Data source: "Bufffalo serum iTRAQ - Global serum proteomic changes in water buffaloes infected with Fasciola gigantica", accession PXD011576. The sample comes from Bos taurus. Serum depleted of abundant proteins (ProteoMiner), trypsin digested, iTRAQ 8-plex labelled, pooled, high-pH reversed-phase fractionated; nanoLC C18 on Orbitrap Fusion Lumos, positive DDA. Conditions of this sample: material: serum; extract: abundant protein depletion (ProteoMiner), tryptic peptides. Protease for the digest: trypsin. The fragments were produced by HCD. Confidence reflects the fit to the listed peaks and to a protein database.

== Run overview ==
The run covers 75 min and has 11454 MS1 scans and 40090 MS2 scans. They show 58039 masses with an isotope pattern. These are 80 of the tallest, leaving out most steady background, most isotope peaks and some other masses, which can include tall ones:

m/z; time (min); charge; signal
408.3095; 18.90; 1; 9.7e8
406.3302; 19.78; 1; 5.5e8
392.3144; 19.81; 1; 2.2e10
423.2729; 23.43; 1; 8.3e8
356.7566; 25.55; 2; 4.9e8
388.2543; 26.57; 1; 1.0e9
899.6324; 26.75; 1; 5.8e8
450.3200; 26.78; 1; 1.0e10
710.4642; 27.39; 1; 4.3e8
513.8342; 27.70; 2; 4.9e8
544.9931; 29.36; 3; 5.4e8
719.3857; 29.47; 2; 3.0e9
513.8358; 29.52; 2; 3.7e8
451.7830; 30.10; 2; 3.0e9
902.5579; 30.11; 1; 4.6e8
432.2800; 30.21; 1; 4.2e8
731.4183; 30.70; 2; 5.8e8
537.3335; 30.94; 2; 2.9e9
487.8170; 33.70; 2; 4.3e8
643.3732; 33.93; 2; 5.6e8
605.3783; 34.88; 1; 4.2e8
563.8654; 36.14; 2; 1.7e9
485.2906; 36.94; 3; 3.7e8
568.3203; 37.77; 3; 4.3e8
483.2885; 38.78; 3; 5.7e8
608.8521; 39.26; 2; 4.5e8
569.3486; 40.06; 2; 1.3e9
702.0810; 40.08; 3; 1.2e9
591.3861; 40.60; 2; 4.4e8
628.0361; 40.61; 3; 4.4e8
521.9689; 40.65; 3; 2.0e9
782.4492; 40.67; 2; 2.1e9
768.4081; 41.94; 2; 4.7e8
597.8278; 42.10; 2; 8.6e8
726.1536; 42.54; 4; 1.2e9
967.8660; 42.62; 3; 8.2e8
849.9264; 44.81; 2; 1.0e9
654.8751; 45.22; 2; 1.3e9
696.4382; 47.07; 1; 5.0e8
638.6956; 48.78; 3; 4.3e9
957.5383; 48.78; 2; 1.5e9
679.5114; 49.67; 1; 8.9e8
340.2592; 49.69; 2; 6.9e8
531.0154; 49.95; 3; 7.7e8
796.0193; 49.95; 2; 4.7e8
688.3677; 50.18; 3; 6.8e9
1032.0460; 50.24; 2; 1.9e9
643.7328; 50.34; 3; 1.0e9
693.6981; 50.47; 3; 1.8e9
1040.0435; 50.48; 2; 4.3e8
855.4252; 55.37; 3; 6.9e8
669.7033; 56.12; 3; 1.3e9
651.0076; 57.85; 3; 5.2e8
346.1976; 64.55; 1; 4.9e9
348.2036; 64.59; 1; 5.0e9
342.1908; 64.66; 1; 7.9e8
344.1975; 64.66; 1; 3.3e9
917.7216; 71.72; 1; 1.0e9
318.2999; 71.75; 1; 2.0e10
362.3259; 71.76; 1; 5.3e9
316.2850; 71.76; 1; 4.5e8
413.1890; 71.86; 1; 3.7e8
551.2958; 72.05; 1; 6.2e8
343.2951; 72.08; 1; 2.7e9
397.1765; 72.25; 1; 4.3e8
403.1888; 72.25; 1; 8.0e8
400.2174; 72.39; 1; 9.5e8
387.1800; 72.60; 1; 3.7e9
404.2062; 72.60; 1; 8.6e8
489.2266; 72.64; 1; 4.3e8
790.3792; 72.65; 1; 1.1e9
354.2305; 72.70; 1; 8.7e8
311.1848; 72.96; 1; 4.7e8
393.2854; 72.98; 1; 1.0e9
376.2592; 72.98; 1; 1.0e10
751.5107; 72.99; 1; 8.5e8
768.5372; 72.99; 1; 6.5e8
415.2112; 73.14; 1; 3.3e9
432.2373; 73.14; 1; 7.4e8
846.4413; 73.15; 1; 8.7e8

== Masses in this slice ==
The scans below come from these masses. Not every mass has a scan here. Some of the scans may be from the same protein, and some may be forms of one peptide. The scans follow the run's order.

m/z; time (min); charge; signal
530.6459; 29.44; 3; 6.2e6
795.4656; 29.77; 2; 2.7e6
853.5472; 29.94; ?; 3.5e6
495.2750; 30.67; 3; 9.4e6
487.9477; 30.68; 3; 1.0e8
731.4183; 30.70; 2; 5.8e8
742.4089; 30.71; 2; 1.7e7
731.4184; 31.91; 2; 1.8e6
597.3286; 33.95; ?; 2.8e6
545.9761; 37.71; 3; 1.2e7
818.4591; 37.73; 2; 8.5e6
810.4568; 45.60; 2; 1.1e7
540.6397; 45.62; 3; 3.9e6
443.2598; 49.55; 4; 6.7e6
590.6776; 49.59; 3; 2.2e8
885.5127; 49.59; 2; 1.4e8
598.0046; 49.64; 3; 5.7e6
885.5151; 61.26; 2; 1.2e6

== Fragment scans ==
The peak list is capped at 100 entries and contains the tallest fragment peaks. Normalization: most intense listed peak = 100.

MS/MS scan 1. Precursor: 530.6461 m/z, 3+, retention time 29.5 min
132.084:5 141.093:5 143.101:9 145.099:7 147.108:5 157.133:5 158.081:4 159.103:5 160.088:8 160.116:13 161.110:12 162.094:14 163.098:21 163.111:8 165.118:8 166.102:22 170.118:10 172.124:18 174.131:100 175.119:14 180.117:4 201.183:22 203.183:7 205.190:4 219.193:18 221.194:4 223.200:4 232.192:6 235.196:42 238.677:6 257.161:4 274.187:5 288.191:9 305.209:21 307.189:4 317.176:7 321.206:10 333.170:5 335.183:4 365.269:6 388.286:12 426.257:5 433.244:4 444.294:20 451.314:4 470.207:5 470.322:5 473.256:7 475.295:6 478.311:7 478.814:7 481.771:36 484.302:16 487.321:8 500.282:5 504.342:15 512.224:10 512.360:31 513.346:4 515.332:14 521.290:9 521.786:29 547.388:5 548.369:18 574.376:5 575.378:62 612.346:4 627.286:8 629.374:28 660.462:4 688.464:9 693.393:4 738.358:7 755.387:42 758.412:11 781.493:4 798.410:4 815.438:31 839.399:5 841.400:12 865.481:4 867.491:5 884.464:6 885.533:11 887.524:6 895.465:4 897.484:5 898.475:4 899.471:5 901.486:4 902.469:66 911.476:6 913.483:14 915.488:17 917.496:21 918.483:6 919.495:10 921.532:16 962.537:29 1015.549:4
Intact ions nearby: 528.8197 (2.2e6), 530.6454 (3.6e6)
Peak identities: 175.119 (y1); 274.187 (y2); 444.294 (y4); 515.332 (y5); 629.374 (y6); 758.412 (y7); 815.438 (y8); 902.469 (y9); 1015.549 (y10); 504.342 (b2); 575.378 (b3); 288.191 (b3(2+)); 688.464 (b4); 257.161 (y2-NH3); 612.346 (y6-NH3); 798.410 (y8-NH3); 884.464 (y9-H2O); 487.321 (b2-NH3); 547.388 (a3); 305.209 (whole tag)
Suggested sequence: K[iTRAQ8plex]AAISGENAGLVR (prob. 95%)
Source protein: Inter-alpha-trypsin inhibitor heavy chain H1 (ITIH1, Q0VCM5, Bos taurus)

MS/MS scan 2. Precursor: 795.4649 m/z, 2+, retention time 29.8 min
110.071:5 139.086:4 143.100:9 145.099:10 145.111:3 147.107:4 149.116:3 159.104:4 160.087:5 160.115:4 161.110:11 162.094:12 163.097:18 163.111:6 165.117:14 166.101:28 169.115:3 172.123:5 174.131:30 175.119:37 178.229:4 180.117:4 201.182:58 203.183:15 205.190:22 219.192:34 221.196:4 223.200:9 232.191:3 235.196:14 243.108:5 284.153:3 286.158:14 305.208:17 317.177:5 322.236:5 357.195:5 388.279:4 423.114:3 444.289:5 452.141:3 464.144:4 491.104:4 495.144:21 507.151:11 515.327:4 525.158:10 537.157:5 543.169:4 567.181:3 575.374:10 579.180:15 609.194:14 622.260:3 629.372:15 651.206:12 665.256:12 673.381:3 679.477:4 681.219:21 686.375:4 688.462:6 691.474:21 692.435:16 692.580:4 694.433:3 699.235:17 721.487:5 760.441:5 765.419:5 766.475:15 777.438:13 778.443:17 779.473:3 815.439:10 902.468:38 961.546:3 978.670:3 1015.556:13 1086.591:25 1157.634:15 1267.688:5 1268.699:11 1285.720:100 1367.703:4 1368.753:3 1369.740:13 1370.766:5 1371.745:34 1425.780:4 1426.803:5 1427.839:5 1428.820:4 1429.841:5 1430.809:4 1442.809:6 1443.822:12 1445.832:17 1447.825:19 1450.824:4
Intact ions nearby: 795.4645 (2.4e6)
The same neutral mass as scan 1, at another charge and at about the same time. Shared peaks include scan 1's b4, y1, y4, y5, y6, y8, y9 and y10.
Peak identities: 175.119 (y1); 444.289 (y4); 515.327 (y5); 629.372 (y6); 815.439 (y8); 902.468 (y9); 1015.556 (y10); 1086.591 (y11); 1157.634 (y12); 575.374 (b3); 688.462 (b4); 961.546 (b7)
Suggested sequence: K[iTRAQ8plex]AAISGENAGLVR (prob. 65%); or [iTRAQ8plex]-KAAISGENAGLVR (prob. 30%)
These differ only in where the modification sits.
Source protein: Inter-alpha-trypsin inhibitor heavy chain H1 (ITIH1, Q0VCM5, Bos taurus)

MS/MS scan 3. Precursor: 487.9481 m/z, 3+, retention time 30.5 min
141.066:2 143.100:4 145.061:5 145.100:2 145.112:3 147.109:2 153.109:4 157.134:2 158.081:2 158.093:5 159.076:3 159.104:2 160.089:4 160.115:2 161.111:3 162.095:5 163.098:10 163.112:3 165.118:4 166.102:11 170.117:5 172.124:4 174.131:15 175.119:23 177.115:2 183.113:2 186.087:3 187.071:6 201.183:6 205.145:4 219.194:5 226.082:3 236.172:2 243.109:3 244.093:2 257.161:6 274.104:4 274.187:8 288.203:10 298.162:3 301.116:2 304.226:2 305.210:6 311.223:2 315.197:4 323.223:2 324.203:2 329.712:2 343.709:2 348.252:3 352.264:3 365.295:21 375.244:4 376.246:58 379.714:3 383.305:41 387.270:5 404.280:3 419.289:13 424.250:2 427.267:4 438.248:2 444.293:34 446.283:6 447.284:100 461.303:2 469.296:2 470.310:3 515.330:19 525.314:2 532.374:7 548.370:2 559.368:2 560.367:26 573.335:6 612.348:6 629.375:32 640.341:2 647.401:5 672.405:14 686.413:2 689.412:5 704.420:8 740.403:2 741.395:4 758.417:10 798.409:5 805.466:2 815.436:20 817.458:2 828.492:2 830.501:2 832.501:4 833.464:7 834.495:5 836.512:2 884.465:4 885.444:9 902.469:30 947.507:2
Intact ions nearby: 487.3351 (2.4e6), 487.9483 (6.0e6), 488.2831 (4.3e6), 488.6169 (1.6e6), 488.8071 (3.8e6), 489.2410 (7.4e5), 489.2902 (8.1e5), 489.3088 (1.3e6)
Compared with scan 1, this peptide measures about 128.09 Da lighter. Recurring here: scan 1's y1, y2, y4, y5, y6, y7, y8 and y9. Moved by the same mass: scan 1's b2 to 376.246 (b1 here), b3 to 447.284 (b2 here), b4 to 560.367 (b3 here).
Peak identities: 175.119 (y1); 274.187 (y2); 387.270 (y3); 444.293 (y4); 515.330 (y5); 629.375 (y6); 758.417 (y7); 379.714 (y7(2+)); 815.436 (y8); 902.469 (y9); 376.246 (b1); 447.284 (b2); 560.367 (b3); 647.401 (b4); 704.420 (b5); 833.464 (b6); 947.507 (b7); 158.093 (y1-NH3); 257.161 (y2-NH3); 427.267 (y4-NH3); 612.348 (y6-NH3); 740.403 (y7-H2O); 741.395 (y7-NH3); 798.409 (y8-NH3); 884.465 (y9-H2O); 885.444 (y9-NH3); 686.413 (b5-H2O); 348.252 (a1); 419.289 (a2); 532.374 (a3); 805.466 (a6); 145.061 (int(SG)); 159.076 (int(GE-CO)); 186.087 (int(NA)); 187.071 (int(GE)); 226.082 (int(EN-H2O)); 243.109 (int(NAG)); 244.093 (int(EN)); 274.104 (int(SGE)); 301.116 (int(GEN)); 305.210 (whole tag)
Suggested sequence: [iTRAQ8plex]-AAISGENAGLVR (prob. 99%)
Source protein: Inter-alpha-trypsin inhibitor heavy chain H1 (ITIH1, Q0VCM5, Bos taurus)

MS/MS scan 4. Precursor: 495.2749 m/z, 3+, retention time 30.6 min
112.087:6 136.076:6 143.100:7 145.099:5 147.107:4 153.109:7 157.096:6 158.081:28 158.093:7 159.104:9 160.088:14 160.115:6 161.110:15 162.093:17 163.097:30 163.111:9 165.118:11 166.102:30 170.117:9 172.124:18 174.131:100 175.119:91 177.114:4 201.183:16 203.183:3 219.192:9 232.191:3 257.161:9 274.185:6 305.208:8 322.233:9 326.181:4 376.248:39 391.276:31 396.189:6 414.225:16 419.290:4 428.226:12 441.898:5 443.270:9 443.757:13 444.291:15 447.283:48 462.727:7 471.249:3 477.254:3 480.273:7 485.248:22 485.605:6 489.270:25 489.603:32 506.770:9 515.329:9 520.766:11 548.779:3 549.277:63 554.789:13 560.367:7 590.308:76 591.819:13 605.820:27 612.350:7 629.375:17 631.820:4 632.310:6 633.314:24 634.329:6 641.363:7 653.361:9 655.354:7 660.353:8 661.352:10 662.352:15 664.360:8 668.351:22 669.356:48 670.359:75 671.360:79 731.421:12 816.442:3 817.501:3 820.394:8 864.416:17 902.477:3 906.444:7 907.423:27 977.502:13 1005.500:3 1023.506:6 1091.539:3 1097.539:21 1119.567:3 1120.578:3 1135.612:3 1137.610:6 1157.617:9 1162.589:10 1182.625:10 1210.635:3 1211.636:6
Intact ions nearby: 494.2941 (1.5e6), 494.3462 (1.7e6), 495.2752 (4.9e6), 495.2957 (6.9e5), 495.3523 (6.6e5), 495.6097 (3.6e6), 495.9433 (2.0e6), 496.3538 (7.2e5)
Compared with scan 3, the neutral mass is about 21.98 Da heavier. Shared peaks include scan 3's b1, b2, b3, y1, y2, y4, y5 and y6.
Peak identities: 175.119 (y1); 274.185 (y2); 444.291 (y4); 515.329 (y5); 629.375 (y6); 462.727 (y9(2+)); 554.789 (y11(2+)); 376.248 (b1); 447.283 (b2); 560.367 (b3); 1097.539 (b9); 1210.635 (b10); 158.093 (y1-NH3); 257.161 (y2-NH3); 612.350 (y6-NH3); 820.394 (y8-NH3); 906.444 (y9-H2O); 907.423 (y9-NH3); 1091.539 (y11-NH3); 1023.506 (b8-NH3); 419.290 (a2); 489.270 (p-H2O(3+)); 489.603 (p-NH3(3+)); 112.087 (immonium R-NH3)
Suggested sequence: [iTRAQ8plex]-AAISGENAGLVR + a sodium ion in place of a proton (+21.982 Da) (site open) (prob. 90%)
Source protein: Inter-alpha-trypsin inhibitor heavy chain H1 (ITIH1, Q0VCM5, Bos taurus)

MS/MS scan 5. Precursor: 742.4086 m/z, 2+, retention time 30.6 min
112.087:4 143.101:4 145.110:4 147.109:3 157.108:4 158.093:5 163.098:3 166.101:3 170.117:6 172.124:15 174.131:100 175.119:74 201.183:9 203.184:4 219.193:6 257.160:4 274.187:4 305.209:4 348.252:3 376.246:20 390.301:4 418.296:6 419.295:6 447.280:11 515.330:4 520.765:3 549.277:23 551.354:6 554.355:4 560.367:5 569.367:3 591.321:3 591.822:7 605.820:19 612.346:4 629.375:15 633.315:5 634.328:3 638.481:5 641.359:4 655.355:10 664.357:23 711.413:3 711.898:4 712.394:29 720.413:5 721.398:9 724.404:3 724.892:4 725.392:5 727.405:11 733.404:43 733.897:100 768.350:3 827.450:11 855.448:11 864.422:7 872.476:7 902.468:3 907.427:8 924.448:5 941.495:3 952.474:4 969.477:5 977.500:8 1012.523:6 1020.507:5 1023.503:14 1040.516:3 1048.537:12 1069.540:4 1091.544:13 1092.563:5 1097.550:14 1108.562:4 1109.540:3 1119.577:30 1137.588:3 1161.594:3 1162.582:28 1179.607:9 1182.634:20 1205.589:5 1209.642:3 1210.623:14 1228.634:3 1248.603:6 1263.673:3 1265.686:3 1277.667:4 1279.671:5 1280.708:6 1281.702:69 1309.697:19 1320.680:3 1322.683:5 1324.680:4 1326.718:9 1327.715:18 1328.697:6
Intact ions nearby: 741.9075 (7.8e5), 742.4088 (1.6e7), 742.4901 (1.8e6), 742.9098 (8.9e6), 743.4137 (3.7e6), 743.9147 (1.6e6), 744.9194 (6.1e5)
Same neutral mass as scan 4, in a different charge state and at about the same time. Recurring here: that scan's b2, b3, b9, b10, y1, y2, y5 and y6.
Peak identities: 175.119 (y1); 274.187 (y2); 515.330 (y5); 629.375 (y6); 924.448 (y9); 1108.562 (y11); 376.246 (b1); 447.280 (b2); 560.367 (b3); 855.448 (b6); 969.477 (b7); 1040.516 (b8); 1097.550 (b9); 1210.623 (b10); 1309.697 (b11); 157.108 (y1-H2O); 158.093 (y1-NH3); 257.160 (y2-NH3); 612.346 (y6-NH3); 907.427 (y9-NH3); 1020.507 (y10-NH3); 1091.544 (y11-NH3); 952.474 (b7-NH3); 1023.503 (b8-NH3); 348.252 (a1); 419.295 (a2); 827.450 (a6); 941.495 (a7); 1012.523 (a8); 1182.634 (a10); 1281.702 (a11); 733.404 (p-H2O(2+)); 733.897 (p-NH3(2+)); 112.087 (immonium R-NH3); 305.209 (whole tag)
Suggested sequence: [iTRAQ8plex]-AAISGENAGLVR + a sodium ion in place of a proton (+21.982 Da) (site open) (prob. 90%)
Source protein: Inter-alpha-trypsin inhibitor heavy chain H1 (ITIH1, Q0VCM5, Bos taurus)

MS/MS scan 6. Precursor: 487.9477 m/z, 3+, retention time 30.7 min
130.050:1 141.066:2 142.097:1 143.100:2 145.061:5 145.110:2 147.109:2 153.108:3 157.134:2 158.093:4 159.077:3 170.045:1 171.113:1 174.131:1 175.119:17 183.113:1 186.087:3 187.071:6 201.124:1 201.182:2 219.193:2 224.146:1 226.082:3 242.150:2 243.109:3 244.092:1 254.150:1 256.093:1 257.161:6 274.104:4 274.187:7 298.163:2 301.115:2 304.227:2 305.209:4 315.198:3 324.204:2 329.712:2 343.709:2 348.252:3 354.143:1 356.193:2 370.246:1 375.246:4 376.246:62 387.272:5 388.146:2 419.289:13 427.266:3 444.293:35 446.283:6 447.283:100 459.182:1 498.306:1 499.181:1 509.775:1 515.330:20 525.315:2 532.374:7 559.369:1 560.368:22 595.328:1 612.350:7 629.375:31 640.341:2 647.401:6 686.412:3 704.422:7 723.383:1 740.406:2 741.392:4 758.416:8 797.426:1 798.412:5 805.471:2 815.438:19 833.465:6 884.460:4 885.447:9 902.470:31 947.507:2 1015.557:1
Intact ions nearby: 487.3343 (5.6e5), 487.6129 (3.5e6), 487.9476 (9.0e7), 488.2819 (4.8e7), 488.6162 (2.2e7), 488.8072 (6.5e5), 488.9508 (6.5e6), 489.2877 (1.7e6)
Same precursor as scan 3 and at about the same time. Recurring here: that scan's y2, y3, y4, y5, y6, y7, y8 and y9.
Peak identities: 175.119 (y1); 274.187 (y2); 387.272 (y3); 444.293 (y4); 515.330 (y5); 629.375 (y6); 758.416 (y7); 815.438 (y8); 902.470 (y9); 1015.557 (y10); 376.246 (b1); 447.283 (b2); 560.368 (b3); 647.401 (b4); 704.422 (b5); 833.465 (b6); 947.507 (b7); 158.093 (y1-NH3); 257.161 (y2-NH3); 370.246 (y3-NH3); 427.266 (y4-NH3); 498.306 (y5-NH3); 612.350 (y6-NH3); 740.406 (y7-H2O); 741.392 (y7-NH3); 797.426 (y8-H2O); 798.412 (y8-NH3); 884.460 (y9-H2O); 885.447 (y9-NH3); 686.412 (b5-H2O); 348.252 (a1); 419.289 (a2); 532.374 (a3); 805.471 (a6); 145.061 (int(SG)); 159.077 (int(GE-CO)); 171.113 (int(GL)); 183.113 (int(IS-H2O)); 186.087 (int(NA)); 187.071 (int(GE)); 201.124 (int(IS)); 226.082 (int(EN-H2O)); 242.150 (int(AGL)); 243.109 (int(NAG)); 244.092 (int(EN)); 256.093 (int(SGE-H2O)); 274.104 (int(SGE)); 301.115 (int(GEN)); 356.193 (int(NAGL)); 388.146 (int(SGEN))
Suggested sequence: [iTRAQ8plex]-AAISGENAGLVR (prob. 99%)
Source protein: Inter-alpha-trypsin inhibitor heavy chain H1 (ITIH1, Q0VCM5, Bos taurus)

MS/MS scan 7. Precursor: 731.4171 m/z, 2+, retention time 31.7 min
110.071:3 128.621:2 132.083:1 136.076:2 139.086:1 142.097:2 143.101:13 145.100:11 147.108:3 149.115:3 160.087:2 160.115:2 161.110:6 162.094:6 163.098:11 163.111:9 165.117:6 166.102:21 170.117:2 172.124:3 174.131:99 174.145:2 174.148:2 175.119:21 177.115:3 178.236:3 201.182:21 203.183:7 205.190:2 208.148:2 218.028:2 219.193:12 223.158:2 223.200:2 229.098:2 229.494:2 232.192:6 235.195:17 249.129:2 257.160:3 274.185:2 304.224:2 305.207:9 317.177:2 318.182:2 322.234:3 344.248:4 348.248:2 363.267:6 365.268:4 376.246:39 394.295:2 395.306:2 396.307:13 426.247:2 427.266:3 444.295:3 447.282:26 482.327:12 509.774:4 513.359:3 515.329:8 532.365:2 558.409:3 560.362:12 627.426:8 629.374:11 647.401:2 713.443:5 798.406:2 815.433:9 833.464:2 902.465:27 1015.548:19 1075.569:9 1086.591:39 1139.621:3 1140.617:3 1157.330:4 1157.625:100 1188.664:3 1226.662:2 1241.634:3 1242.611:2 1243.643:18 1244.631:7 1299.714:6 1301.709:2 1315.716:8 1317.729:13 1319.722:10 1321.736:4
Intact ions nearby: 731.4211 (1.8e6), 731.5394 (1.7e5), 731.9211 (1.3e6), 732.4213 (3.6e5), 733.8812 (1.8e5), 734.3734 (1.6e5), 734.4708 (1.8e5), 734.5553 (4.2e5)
The same neutral mass as scan 6, at another charge. Recurring here: that scan's y1, y2, y4, y5, y6, y8, y9 and y10.
Peak identities: 175.119 (y1); 274.185 (y2); 444.295 (y4); 515.329 (y5); 629.374 (y6); 815.433 (y8); 902.465 (y9); 1015.548 (y10); 1086.591 (y11); 376.246 (b1); 447.282 (b2); 560.362 (b3); 647.401 (b4); 833.464 (b6); 1075.569 (b9); 1188.664 (b10); 257.160 (y2-NH3); 427.266 (y4-NH3); 798.406 (y8-NH3)
Suggested sequence: [iTRAQ8plex]-AAISGENAGLVR (prob. 99%)
Source protein: Inter-alpha-trypsin inhibitor heavy chain H1 (ITIH1, Q0VCM5, Bos taurus)

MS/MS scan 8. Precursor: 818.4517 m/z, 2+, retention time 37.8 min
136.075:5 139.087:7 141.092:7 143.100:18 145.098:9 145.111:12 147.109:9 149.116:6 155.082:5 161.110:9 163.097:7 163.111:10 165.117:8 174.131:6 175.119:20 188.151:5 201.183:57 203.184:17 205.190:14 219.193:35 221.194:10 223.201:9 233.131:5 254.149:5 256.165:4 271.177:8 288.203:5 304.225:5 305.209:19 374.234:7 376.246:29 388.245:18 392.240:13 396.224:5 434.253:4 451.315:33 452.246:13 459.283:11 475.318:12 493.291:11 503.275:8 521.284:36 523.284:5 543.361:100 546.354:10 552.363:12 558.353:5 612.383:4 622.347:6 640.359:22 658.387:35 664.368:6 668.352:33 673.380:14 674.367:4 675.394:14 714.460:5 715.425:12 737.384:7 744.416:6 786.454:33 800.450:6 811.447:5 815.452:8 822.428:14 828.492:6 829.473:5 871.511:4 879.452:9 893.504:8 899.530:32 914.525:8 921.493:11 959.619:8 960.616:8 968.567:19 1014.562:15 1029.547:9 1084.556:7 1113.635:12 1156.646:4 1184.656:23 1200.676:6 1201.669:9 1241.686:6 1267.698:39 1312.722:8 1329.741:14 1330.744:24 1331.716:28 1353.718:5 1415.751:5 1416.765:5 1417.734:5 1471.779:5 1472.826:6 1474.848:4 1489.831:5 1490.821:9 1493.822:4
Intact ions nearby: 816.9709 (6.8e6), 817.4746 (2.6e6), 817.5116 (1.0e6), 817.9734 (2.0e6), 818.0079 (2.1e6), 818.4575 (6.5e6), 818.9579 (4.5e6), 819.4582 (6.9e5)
Peak identities: 175.119 (y1); 288.203 (y2); 543.361 (y5); 658.387 (y6); 828.492 (y8); 899.530 (y9); 1014.562 (y10); 1113.635 (y11); 1184.656 (y12); 452.246 (b1); 523.284 (b2); 622.347 (b3); 737.384 (b4); 879.452 (b6); 271.177 (y2-NH3); 459.283 (b2-CH4SO); 558.353 (b3-CH4SO); 673.380 (b4-CH4SO); 744.416 (b5-CH4SO); 815.452 (b6-CH4SO); 914.525 (b7-CH4SO); 1029.547 (b8-CH4SO); 786.454 (p-CH4SO(2+)); 256.165 (int(GVV))
Suggested sequence: [iTRAQ8plex]-M[Oxidation]AVDAAVDGVVIR (prob. 99%)
Source protein: Inter-alpha-trypsin inhibitor heavy chain H1 (ITIH1, Q0VCM5, Bos taurus)
Another precursor seems to contribute: [iTRAQ8plex]-SEFPGVYTK[iTRAQ8plex] (2+, m/z 818.46): 451.315 (y1); 521.284 (b2); 552.363 (y2); 668.352 (b3); 715.425 (y3); 822.428 (b5); 921.493 (b6); 968.567 (y6); 1084.556 (b7)

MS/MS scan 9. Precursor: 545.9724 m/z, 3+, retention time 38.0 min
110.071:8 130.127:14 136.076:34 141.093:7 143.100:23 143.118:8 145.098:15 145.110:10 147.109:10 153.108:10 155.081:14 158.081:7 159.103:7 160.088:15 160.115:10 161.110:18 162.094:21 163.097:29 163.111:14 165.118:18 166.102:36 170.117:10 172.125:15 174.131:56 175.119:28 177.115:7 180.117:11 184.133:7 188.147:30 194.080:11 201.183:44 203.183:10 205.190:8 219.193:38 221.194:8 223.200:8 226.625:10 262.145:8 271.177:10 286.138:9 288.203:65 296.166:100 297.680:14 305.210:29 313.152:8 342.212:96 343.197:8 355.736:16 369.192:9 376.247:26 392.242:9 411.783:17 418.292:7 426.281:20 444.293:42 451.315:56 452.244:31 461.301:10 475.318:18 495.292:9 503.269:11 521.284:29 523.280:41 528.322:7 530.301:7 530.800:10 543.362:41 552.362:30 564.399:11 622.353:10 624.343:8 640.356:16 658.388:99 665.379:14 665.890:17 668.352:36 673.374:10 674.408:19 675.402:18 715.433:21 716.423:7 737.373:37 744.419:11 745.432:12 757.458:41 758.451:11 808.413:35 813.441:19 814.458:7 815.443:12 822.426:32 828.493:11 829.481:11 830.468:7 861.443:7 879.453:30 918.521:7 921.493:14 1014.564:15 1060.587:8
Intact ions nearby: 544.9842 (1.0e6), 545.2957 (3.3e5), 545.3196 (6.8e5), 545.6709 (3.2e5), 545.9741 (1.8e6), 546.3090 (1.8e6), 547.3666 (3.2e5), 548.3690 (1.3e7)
Same neutral mass as scan 8, at another charge and at about the same time. Recurring here: that scan's b4, b6, y1, y2, y5, y6, y8 and y10.
Peak identities: 175.119 (y1); 288.203 (y2); 543.362 (y5); 658.388 (y6); 757.458 (y7); 828.493 (y8); 1014.564 (y10); 452.244 (b1); 523.280 (b2); 622.353 (b3); 737.373 (b4); 808.413 (b5); 879.453 (b6); 271.177 (y2-NH3); 744.419 (b5-CH4SO); 861.443 (b6-H2O); 495.292 (a2); 286.138 (int(AVD))
Suggested sequence: [iTRAQ8plex]-M[Oxidation]AVDAAVDGVVIR (prob. 98%)
Source protein: Inter-alpha-trypsin inhibitor heavy chain H1 (ITIH1, Q0VCM5, Bos taurus)

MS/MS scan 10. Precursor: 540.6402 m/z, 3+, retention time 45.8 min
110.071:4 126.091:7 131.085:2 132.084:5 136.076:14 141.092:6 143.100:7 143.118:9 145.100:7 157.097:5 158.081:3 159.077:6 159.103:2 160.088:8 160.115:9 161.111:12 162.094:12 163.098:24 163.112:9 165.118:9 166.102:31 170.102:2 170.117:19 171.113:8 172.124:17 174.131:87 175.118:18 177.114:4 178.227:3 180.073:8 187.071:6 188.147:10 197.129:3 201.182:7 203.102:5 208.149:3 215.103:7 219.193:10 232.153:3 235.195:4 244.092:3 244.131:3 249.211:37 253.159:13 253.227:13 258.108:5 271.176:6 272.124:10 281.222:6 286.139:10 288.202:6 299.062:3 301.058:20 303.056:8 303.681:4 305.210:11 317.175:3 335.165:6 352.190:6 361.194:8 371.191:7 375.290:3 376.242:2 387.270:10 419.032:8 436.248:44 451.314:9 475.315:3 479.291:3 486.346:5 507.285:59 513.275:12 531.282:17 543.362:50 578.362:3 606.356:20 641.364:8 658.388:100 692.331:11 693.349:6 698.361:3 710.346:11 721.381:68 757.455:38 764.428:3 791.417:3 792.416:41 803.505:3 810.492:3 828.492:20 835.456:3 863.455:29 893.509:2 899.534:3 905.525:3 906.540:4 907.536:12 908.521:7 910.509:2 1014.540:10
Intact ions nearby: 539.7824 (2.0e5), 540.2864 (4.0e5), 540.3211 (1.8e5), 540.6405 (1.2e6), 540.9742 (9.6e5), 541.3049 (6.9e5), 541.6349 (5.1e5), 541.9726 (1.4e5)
Relative to scan 8, the neutral mass is about 15.99 Da lighter. Recurring here: that scan's y1, y2, y5, y6, y8, y9 and y10. Moved by the same mass: scan 8's b1 to 436.248, b2 to 507.285, b3 to 606.356, b4 to 721.381, b6 to 863.455.
Peak identities: 175.118 (y1); 288.202 (y2); 387.270 (y3); 486.346 (y4); 543.362 (y5); 658.388 (y6); 757.455 (y7); 828.492 (y8); 899.534 (y9); 1014.540 (y10); 436.248 (b1); 507.285 (b2); 606.356 (b3); 721.381 (b4); 792.416 (b5); 863.455 (b6); 271.176 (y2-NH3); 641.364 (y6-NH3); 810.492 (y8-H2O); 479.291 (a2); 578.362 (a3); 764.428 (a5); 143.118 (int(AV-CO)); 157.097 (int(GV)); 159.077 (int(DA-CO)); 171.113 (int(AV)); 187.071 (int(DA)); 215.103 (int(VD)); 258.108 (int(DAA)); 272.124 (int(VDG)); 286.139 (int(AVD)); 371.191 (int(VDGV)); 305.210 (whole tag)
Suggested sequence: [iTRAQ8plex]-MAVDAAVDGVVIR (prob. 99%)
Source protein: Inter-alpha-trypsin inhibitor heavy chain H1 (ITIH1, Q0VCM5, Bos taurus)

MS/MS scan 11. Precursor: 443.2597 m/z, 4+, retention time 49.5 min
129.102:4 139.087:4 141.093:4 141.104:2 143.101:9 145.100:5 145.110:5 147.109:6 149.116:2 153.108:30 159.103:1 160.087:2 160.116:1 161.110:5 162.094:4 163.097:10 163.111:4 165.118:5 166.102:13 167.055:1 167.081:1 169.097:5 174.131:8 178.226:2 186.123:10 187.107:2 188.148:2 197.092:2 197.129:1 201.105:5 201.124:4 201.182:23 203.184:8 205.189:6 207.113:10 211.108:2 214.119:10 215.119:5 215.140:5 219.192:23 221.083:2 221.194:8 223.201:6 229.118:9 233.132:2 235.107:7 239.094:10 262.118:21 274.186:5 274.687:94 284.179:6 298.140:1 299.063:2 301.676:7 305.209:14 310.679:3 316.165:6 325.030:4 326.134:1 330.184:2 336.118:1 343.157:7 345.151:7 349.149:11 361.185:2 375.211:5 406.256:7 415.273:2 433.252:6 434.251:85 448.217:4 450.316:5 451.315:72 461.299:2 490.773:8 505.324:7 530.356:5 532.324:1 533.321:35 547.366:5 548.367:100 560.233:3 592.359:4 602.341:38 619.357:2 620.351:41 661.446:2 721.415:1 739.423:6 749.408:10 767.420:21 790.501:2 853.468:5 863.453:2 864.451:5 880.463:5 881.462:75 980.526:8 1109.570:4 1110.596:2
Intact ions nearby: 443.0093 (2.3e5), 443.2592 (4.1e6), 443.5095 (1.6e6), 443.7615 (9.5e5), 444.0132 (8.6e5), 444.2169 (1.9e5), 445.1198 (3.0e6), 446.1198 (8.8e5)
Peak identities: 451.315 (y1); 548.367 (y2); 274.687 (y2(2+)); 661.446 (y3); 790.501 (y4); 619.357 (y8(2+)); 434.251 (b1); 533.321 (b2); 620.351 (b3); 767.420 (b4); 881.462 (b5); 980.526 (b6); 1109.570 (b7); 530.356 (y2-H2O); 602.341 (b3-H2O); 749.408 (b4-H2O); 863.453 (b5-H2O); 406.256 (a1); 505.324 (a2); 592.359 (a3); 739.423 (a4); 853.468 (a5); 169.097 (int(VS-H2O)); 186.123 (int(NV-CO)); 187.107 (int(VS)); 207.113 (int(SF-CO)); 211.108 (int(VE-H2O)); 214.119 (int(NV)); 229.118 (int(VE)); 235.107 (int(SF)); 262.118 (int(FN)); 343.157 (int(NVE)); 349.149 (int(SFN)); 361.185 (int(FNV)); 448.217 (int(VSFN)); 305.209 (whole tag)
Suggested sequence: [iTRAQ8plex]-EVSFNVEIPK[iTRAQ8plex] (prob. 99%)
Source protein: Inter-alpha-trypsin inhibitor heavy chain H1 (ITIH1, Q0VCM5, Bos taurus)

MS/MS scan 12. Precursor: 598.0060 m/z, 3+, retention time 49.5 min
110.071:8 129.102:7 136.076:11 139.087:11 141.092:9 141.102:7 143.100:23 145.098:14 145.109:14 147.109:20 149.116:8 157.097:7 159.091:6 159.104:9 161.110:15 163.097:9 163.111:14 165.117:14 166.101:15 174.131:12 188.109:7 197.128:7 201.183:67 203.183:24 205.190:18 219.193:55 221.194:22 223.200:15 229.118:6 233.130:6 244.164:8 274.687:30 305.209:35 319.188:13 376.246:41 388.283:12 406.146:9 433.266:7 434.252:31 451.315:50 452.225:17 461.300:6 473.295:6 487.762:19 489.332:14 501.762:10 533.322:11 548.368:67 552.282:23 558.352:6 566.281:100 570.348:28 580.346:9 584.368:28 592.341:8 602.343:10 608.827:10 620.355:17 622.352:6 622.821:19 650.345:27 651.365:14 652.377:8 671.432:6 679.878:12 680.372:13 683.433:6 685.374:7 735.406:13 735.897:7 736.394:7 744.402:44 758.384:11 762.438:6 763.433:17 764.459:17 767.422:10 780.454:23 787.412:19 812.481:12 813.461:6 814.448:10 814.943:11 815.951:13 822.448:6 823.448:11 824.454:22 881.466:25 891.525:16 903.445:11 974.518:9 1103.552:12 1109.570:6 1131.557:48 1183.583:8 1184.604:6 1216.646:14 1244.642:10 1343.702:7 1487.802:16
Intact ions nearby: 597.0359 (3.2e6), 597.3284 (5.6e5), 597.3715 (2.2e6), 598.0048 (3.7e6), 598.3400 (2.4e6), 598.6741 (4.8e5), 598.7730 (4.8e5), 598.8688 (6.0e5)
Against scan 11, the neutral mass is about 21.99 Da heavier. Shared peaks include that scan's b1, b2, b3, b4, b5, y1, y2 and y2(2+). Shifted by that mass: scan 11's b7 to 1131.557, y4 to 812.481.
Peak identities: 451.315 (y1); 548.368 (y2); 274.687 (y2(2+)); 812.481 (y4); 679.878 (y9(2+)); 434.252 (b1); 533.322 (b2); 620.355 (b3); 767.422 (b4); 881.466 (b5); 1131.557 (b7); 1244.642 (b8); 602.343 (b3-H2O); 1216.646 (a8); 305.209 (whole tag)
Suggested sequence: [iTRAQ8plex]-EVSFNVEIPK[iTRAQ8plex] with a sodium ion in place of a proton (+21.982 Da) (unlocalised) (prob. 90%)
Source protein: Inter-alpha-trypsin inhibitor heavy chain H1 (ITIH1, Q0VCM5, Bos taurus)

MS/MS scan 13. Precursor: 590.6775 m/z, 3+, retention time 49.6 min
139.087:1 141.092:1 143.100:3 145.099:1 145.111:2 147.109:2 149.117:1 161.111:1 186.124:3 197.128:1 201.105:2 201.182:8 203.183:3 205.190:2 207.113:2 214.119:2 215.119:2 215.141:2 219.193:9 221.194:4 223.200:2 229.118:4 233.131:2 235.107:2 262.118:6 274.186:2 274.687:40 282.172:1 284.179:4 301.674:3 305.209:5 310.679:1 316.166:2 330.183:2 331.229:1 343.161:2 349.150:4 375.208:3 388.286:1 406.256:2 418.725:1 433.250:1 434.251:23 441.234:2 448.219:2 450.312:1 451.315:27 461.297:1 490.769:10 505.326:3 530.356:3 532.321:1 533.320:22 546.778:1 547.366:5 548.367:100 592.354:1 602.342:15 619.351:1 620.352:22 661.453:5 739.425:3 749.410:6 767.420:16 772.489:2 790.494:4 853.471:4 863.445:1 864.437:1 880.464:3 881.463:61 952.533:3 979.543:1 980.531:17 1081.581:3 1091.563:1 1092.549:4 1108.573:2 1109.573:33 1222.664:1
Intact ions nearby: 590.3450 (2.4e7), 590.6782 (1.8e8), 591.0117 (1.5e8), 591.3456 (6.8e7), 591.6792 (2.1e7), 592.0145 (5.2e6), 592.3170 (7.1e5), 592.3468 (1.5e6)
The same neutral mass as scan 11, in a different charge state and at about the same time. The peaks in common include scan 11's b6, b7, y1, y2, y2(2+), y3, y4 and y8(2+).
Peak identities: 451.315 (y1); 548.367 (y2); 274.687 (y2(2+)); 661.453 (y3); 331.229 (y3(2+)); 790.494 (y4); 619.351 (y8(2+)); 434.251 (b1); 533.320 (b2); 620.352 (b3); 767.420 (b4); 881.463 (b5); 980.531 (b6); 1109.573 (b7); 1222.664 (b8); 530.356 (y2-H2O); 772.489 (y4-H2O); 602.342 (b3-H2O); 749.410 (b4-H2O); 863.445 (b5-H2O); 864.437 (b5-NH3); 1091.563 (b7-H2O); 1092.549 (b7-NH3); 406.256 (a1); 505.326 (a2); 592.354 (a3); 739.425 (a4); 853.471 (a5); 952.533 (a6); 1081.581 (a7); 186.124 (int(NV-CO)); 207.113 (int(SF-CO)); 214.119 (int(NV)); 229.118 (int(VE)); 235.107 (int(SF)); 262.118 (int(FN)); 343.161 (int(NVE)); 349.150 (int(SFN)); 448.219 (int(VSFN)); 305.209 (whole tag)
Suggested sequence: [iTRAQ8plex]-EVSFNVEIPK[iTRAQ8plex] (prob. 99%)
Source protein: Inter-alpha-trypsin inhibitor heavy chain H1 (ITIH1, Q0VCM5, Bos taurus)

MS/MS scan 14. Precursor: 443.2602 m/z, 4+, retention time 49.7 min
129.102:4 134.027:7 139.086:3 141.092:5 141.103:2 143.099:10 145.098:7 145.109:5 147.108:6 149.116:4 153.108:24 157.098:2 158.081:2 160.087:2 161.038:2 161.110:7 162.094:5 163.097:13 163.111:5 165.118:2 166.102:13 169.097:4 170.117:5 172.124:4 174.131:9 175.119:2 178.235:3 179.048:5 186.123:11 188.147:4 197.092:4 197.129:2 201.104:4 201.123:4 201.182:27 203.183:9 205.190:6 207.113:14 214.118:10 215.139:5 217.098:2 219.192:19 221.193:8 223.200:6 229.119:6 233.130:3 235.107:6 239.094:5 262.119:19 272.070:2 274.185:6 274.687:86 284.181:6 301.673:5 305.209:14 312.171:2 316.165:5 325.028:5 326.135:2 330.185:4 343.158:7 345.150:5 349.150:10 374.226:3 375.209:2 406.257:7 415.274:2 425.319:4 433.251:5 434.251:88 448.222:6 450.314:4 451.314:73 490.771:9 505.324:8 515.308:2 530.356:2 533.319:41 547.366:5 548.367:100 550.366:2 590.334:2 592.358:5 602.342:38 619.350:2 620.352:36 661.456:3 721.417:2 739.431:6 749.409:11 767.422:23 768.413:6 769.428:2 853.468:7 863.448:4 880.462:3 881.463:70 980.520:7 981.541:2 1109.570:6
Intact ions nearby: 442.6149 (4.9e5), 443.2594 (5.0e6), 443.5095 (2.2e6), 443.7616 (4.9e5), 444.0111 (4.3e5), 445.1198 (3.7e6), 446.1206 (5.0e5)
Same neutral mass as scan 13, in a different charge state and at about the same time. The peaks in common include that scan's b5, b6, b7, y1, y2, y2(2+), y3 and y8(2+).
Peak identities: 451.314 (y1); 548.367 (y2); 274.687 (y2(2+)); 661.456 (y3); 619.350 (y8(2+)); 434.251 (b1); 533.319 (b2); 620.352 (b3); 767.422 (b4); 881.463 (b5); 980.520 (b6); 1109.570 (b7); 530.356 (y2-H2O); 515.308 (b2-H2O); 602.342 (b3-H2O); 749.409 (b4-H2O); 863.448 (b5-H2O); 406.257 (a1); 505.324 (a2); 592.358 (a3); 853.468 (a5); 186.123 (int(NV-CO)); 207.113 (int(SF-CO)); 214.118 (int(NV)); 217.098 (int(SF-H2O)); 235.107 (int(SF)); 262.119 (int(FN)); 343.158 (int(NVE)); 349.150 (int(SFN)); 305.209 (whole tag)
Suggested sequence: [iTRAQ8plex]-EVSFNVEIPK[iTRAQ8plex] (prob. 99%)
Source protein: Inter-alpha-trypsin inhibitor heavy chain H1 (ITIH1, Q0VCM5, Bos taurus)

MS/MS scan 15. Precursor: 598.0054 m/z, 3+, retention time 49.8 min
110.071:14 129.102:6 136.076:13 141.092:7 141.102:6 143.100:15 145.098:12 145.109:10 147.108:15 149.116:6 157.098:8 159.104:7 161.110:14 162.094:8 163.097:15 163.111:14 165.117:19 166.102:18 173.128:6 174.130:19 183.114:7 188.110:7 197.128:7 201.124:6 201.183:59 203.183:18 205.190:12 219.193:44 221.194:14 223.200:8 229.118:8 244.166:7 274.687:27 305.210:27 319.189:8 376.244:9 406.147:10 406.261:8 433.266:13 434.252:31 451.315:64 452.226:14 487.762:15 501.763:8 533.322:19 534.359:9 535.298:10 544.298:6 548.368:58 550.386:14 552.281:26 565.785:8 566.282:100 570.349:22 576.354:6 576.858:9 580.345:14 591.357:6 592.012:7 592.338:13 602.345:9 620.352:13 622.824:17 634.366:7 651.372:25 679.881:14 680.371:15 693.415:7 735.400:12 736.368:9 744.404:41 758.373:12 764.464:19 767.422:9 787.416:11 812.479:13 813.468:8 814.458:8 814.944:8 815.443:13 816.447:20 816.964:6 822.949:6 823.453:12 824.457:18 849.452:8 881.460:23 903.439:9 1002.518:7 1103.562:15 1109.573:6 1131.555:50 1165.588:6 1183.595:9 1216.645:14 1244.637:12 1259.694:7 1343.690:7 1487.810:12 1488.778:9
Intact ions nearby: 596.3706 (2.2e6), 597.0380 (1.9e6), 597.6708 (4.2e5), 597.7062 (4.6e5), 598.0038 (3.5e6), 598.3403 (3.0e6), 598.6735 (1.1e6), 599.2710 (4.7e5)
Same precursor as scan 12 and at about the same time. Shared peaks include scan 12's b5, b7, b8, y1, y2, y2(2+), y4 and y9(2+).
Peak identities: 451.315 (y1); 548.368 (y2); 274.687 (y2(2+)); 812.479 (y4); 1259.694 (y8); 679.881 (y9(2+)); 434.252 (b1); 533.322 (b2); 620.352 (b3); 767.422 (b4); 881.460 (b5); 1131.555 (b7); 1244.637 (b8); 602.345 (b3-H2O); 406.261 (a1); 1103.562 (a7); 1216.645 (a8); 305.210 (whole tag)
Suggested sequence: [iTRAQ8plex]-EVSFNVEIPK[iTRAQ8plex], carrying a sodium ion in place of a proton (+21.982 Da) at an undetermined site (prob. 90%)
Source protein: Inter-alpha-trypsin inhibitor heavy chain H1 (ITIH1, Q0VCM5, Bos taurus)

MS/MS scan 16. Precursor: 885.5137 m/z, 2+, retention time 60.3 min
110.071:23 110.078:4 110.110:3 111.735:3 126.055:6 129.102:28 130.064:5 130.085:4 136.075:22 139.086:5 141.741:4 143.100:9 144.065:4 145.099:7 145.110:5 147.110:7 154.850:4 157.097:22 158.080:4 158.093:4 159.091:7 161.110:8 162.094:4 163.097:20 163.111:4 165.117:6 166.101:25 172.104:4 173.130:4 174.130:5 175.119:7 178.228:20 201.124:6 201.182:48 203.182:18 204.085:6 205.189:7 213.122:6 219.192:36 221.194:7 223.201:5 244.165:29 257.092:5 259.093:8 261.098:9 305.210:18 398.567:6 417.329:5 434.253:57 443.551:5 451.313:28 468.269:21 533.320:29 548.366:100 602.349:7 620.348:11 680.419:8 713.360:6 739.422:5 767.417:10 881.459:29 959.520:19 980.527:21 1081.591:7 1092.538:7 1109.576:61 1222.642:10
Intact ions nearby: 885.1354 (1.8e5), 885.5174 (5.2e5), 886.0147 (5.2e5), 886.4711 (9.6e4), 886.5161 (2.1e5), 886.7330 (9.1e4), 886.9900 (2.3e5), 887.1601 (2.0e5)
Same neutral mass as scan 14, in a different charge state, but 11 min later. Recurring here: that scan's b2, b3, b4, b5, b6, b7, y1 and y2.
Peak identities: 451.313 (y1); 548.366 (y2); 434.253 (b1); 533.320 (b2); 620.348 (b3); 767.417 (b4); 881.459 (b5); 980.527 (b6); 1109.576 (b7); 1222.642 (b8); 602.349 (b3-H2O); 1092.538 (b7-NH3); 739.422 (a4); 305.210 (whole tag)
Suggested sequence: [iTRAQ8plex]-EVSFNVEIPK[iTRAQ8plex] (prob. 99%)
Source protein: Inter-alpha-trypsin inhibitor heavy chain H1 (ITIH1, Q0VCM5, Bos taurus)

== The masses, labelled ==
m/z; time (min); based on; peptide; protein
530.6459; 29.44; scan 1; K[iTRAQ8plex]AAISGENAGLVR; ITIH1
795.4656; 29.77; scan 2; K[iTRAQ8plex]AAISGENAGLVR (site uncertain); ITIH1
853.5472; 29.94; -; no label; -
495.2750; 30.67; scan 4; [iTRAQ8plex]-AAISGENAGLVR plus a sodium ion in place of a proton (+21.982 Da), site not determined; ITIH1
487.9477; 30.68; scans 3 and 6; [iTRAQ8plex]-AAISGENAGLVR; ITIH1
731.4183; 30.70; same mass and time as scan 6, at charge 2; [iTRAQ8plex]-AAISGENAGLVR; ITIH1
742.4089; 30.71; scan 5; [iTRAQ8plex]-AAISGENAGLVR with a sodium ion in place of a proton (+21.982 Da); the site is not settled; ITIH1
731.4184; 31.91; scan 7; [iTRAQ8plex]-AAISGENAGLVR; ITIH1
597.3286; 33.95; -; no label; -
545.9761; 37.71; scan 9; [iTRAQ8plex]-M[Oxidation]AVDAAVDGVVIR; ITIH1
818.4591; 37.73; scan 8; [iTRAQ8plex]-M[Oxidation]AVDAAVDGVVIR; ITIH1
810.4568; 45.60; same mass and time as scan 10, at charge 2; [iTRAQ8plex]-MAVDAAVDGVVIR; ITIH1
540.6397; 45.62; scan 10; [iTRAQ8plex]-MAVDAAVDGVVIR; ITIH1
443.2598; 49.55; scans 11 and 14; [iTRAQ8plex]-EVSFNVEIPK[iTRAQ8plex]; ITIH1
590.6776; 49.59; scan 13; [iTRAQ8plex]-EVSFNVEIPK[iTRAQ8plex]; ITIH1
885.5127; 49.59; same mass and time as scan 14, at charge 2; [iTRAQ8plex]-EVSFNVEIPK[iTRAQ8plex]; ITIH1
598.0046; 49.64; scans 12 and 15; [iTRAQ8plex]-EVSFNVEIPK[iTRAQ8plex], carrying a sodium ion in place of a proton (+21.982 Da) at an undetermined site; ITIH1
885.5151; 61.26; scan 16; [iTRAQ8plex]-EVSFNVEIPK[iTRAQ8plex]; ITIH1

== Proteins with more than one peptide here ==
- Scans 1, 2, 3, 4, 5, 6, 7, 8, 9, 10, 11, 12, 13, 14, 15 and 16: 4 peptides of Inter-alpha-trypsin inhibitor heavy chain H1 (ITIH1, Q0VCM5, Bos taurus). These scans cover residues 37-49, 79-88 and 120-132 of its 906 residues.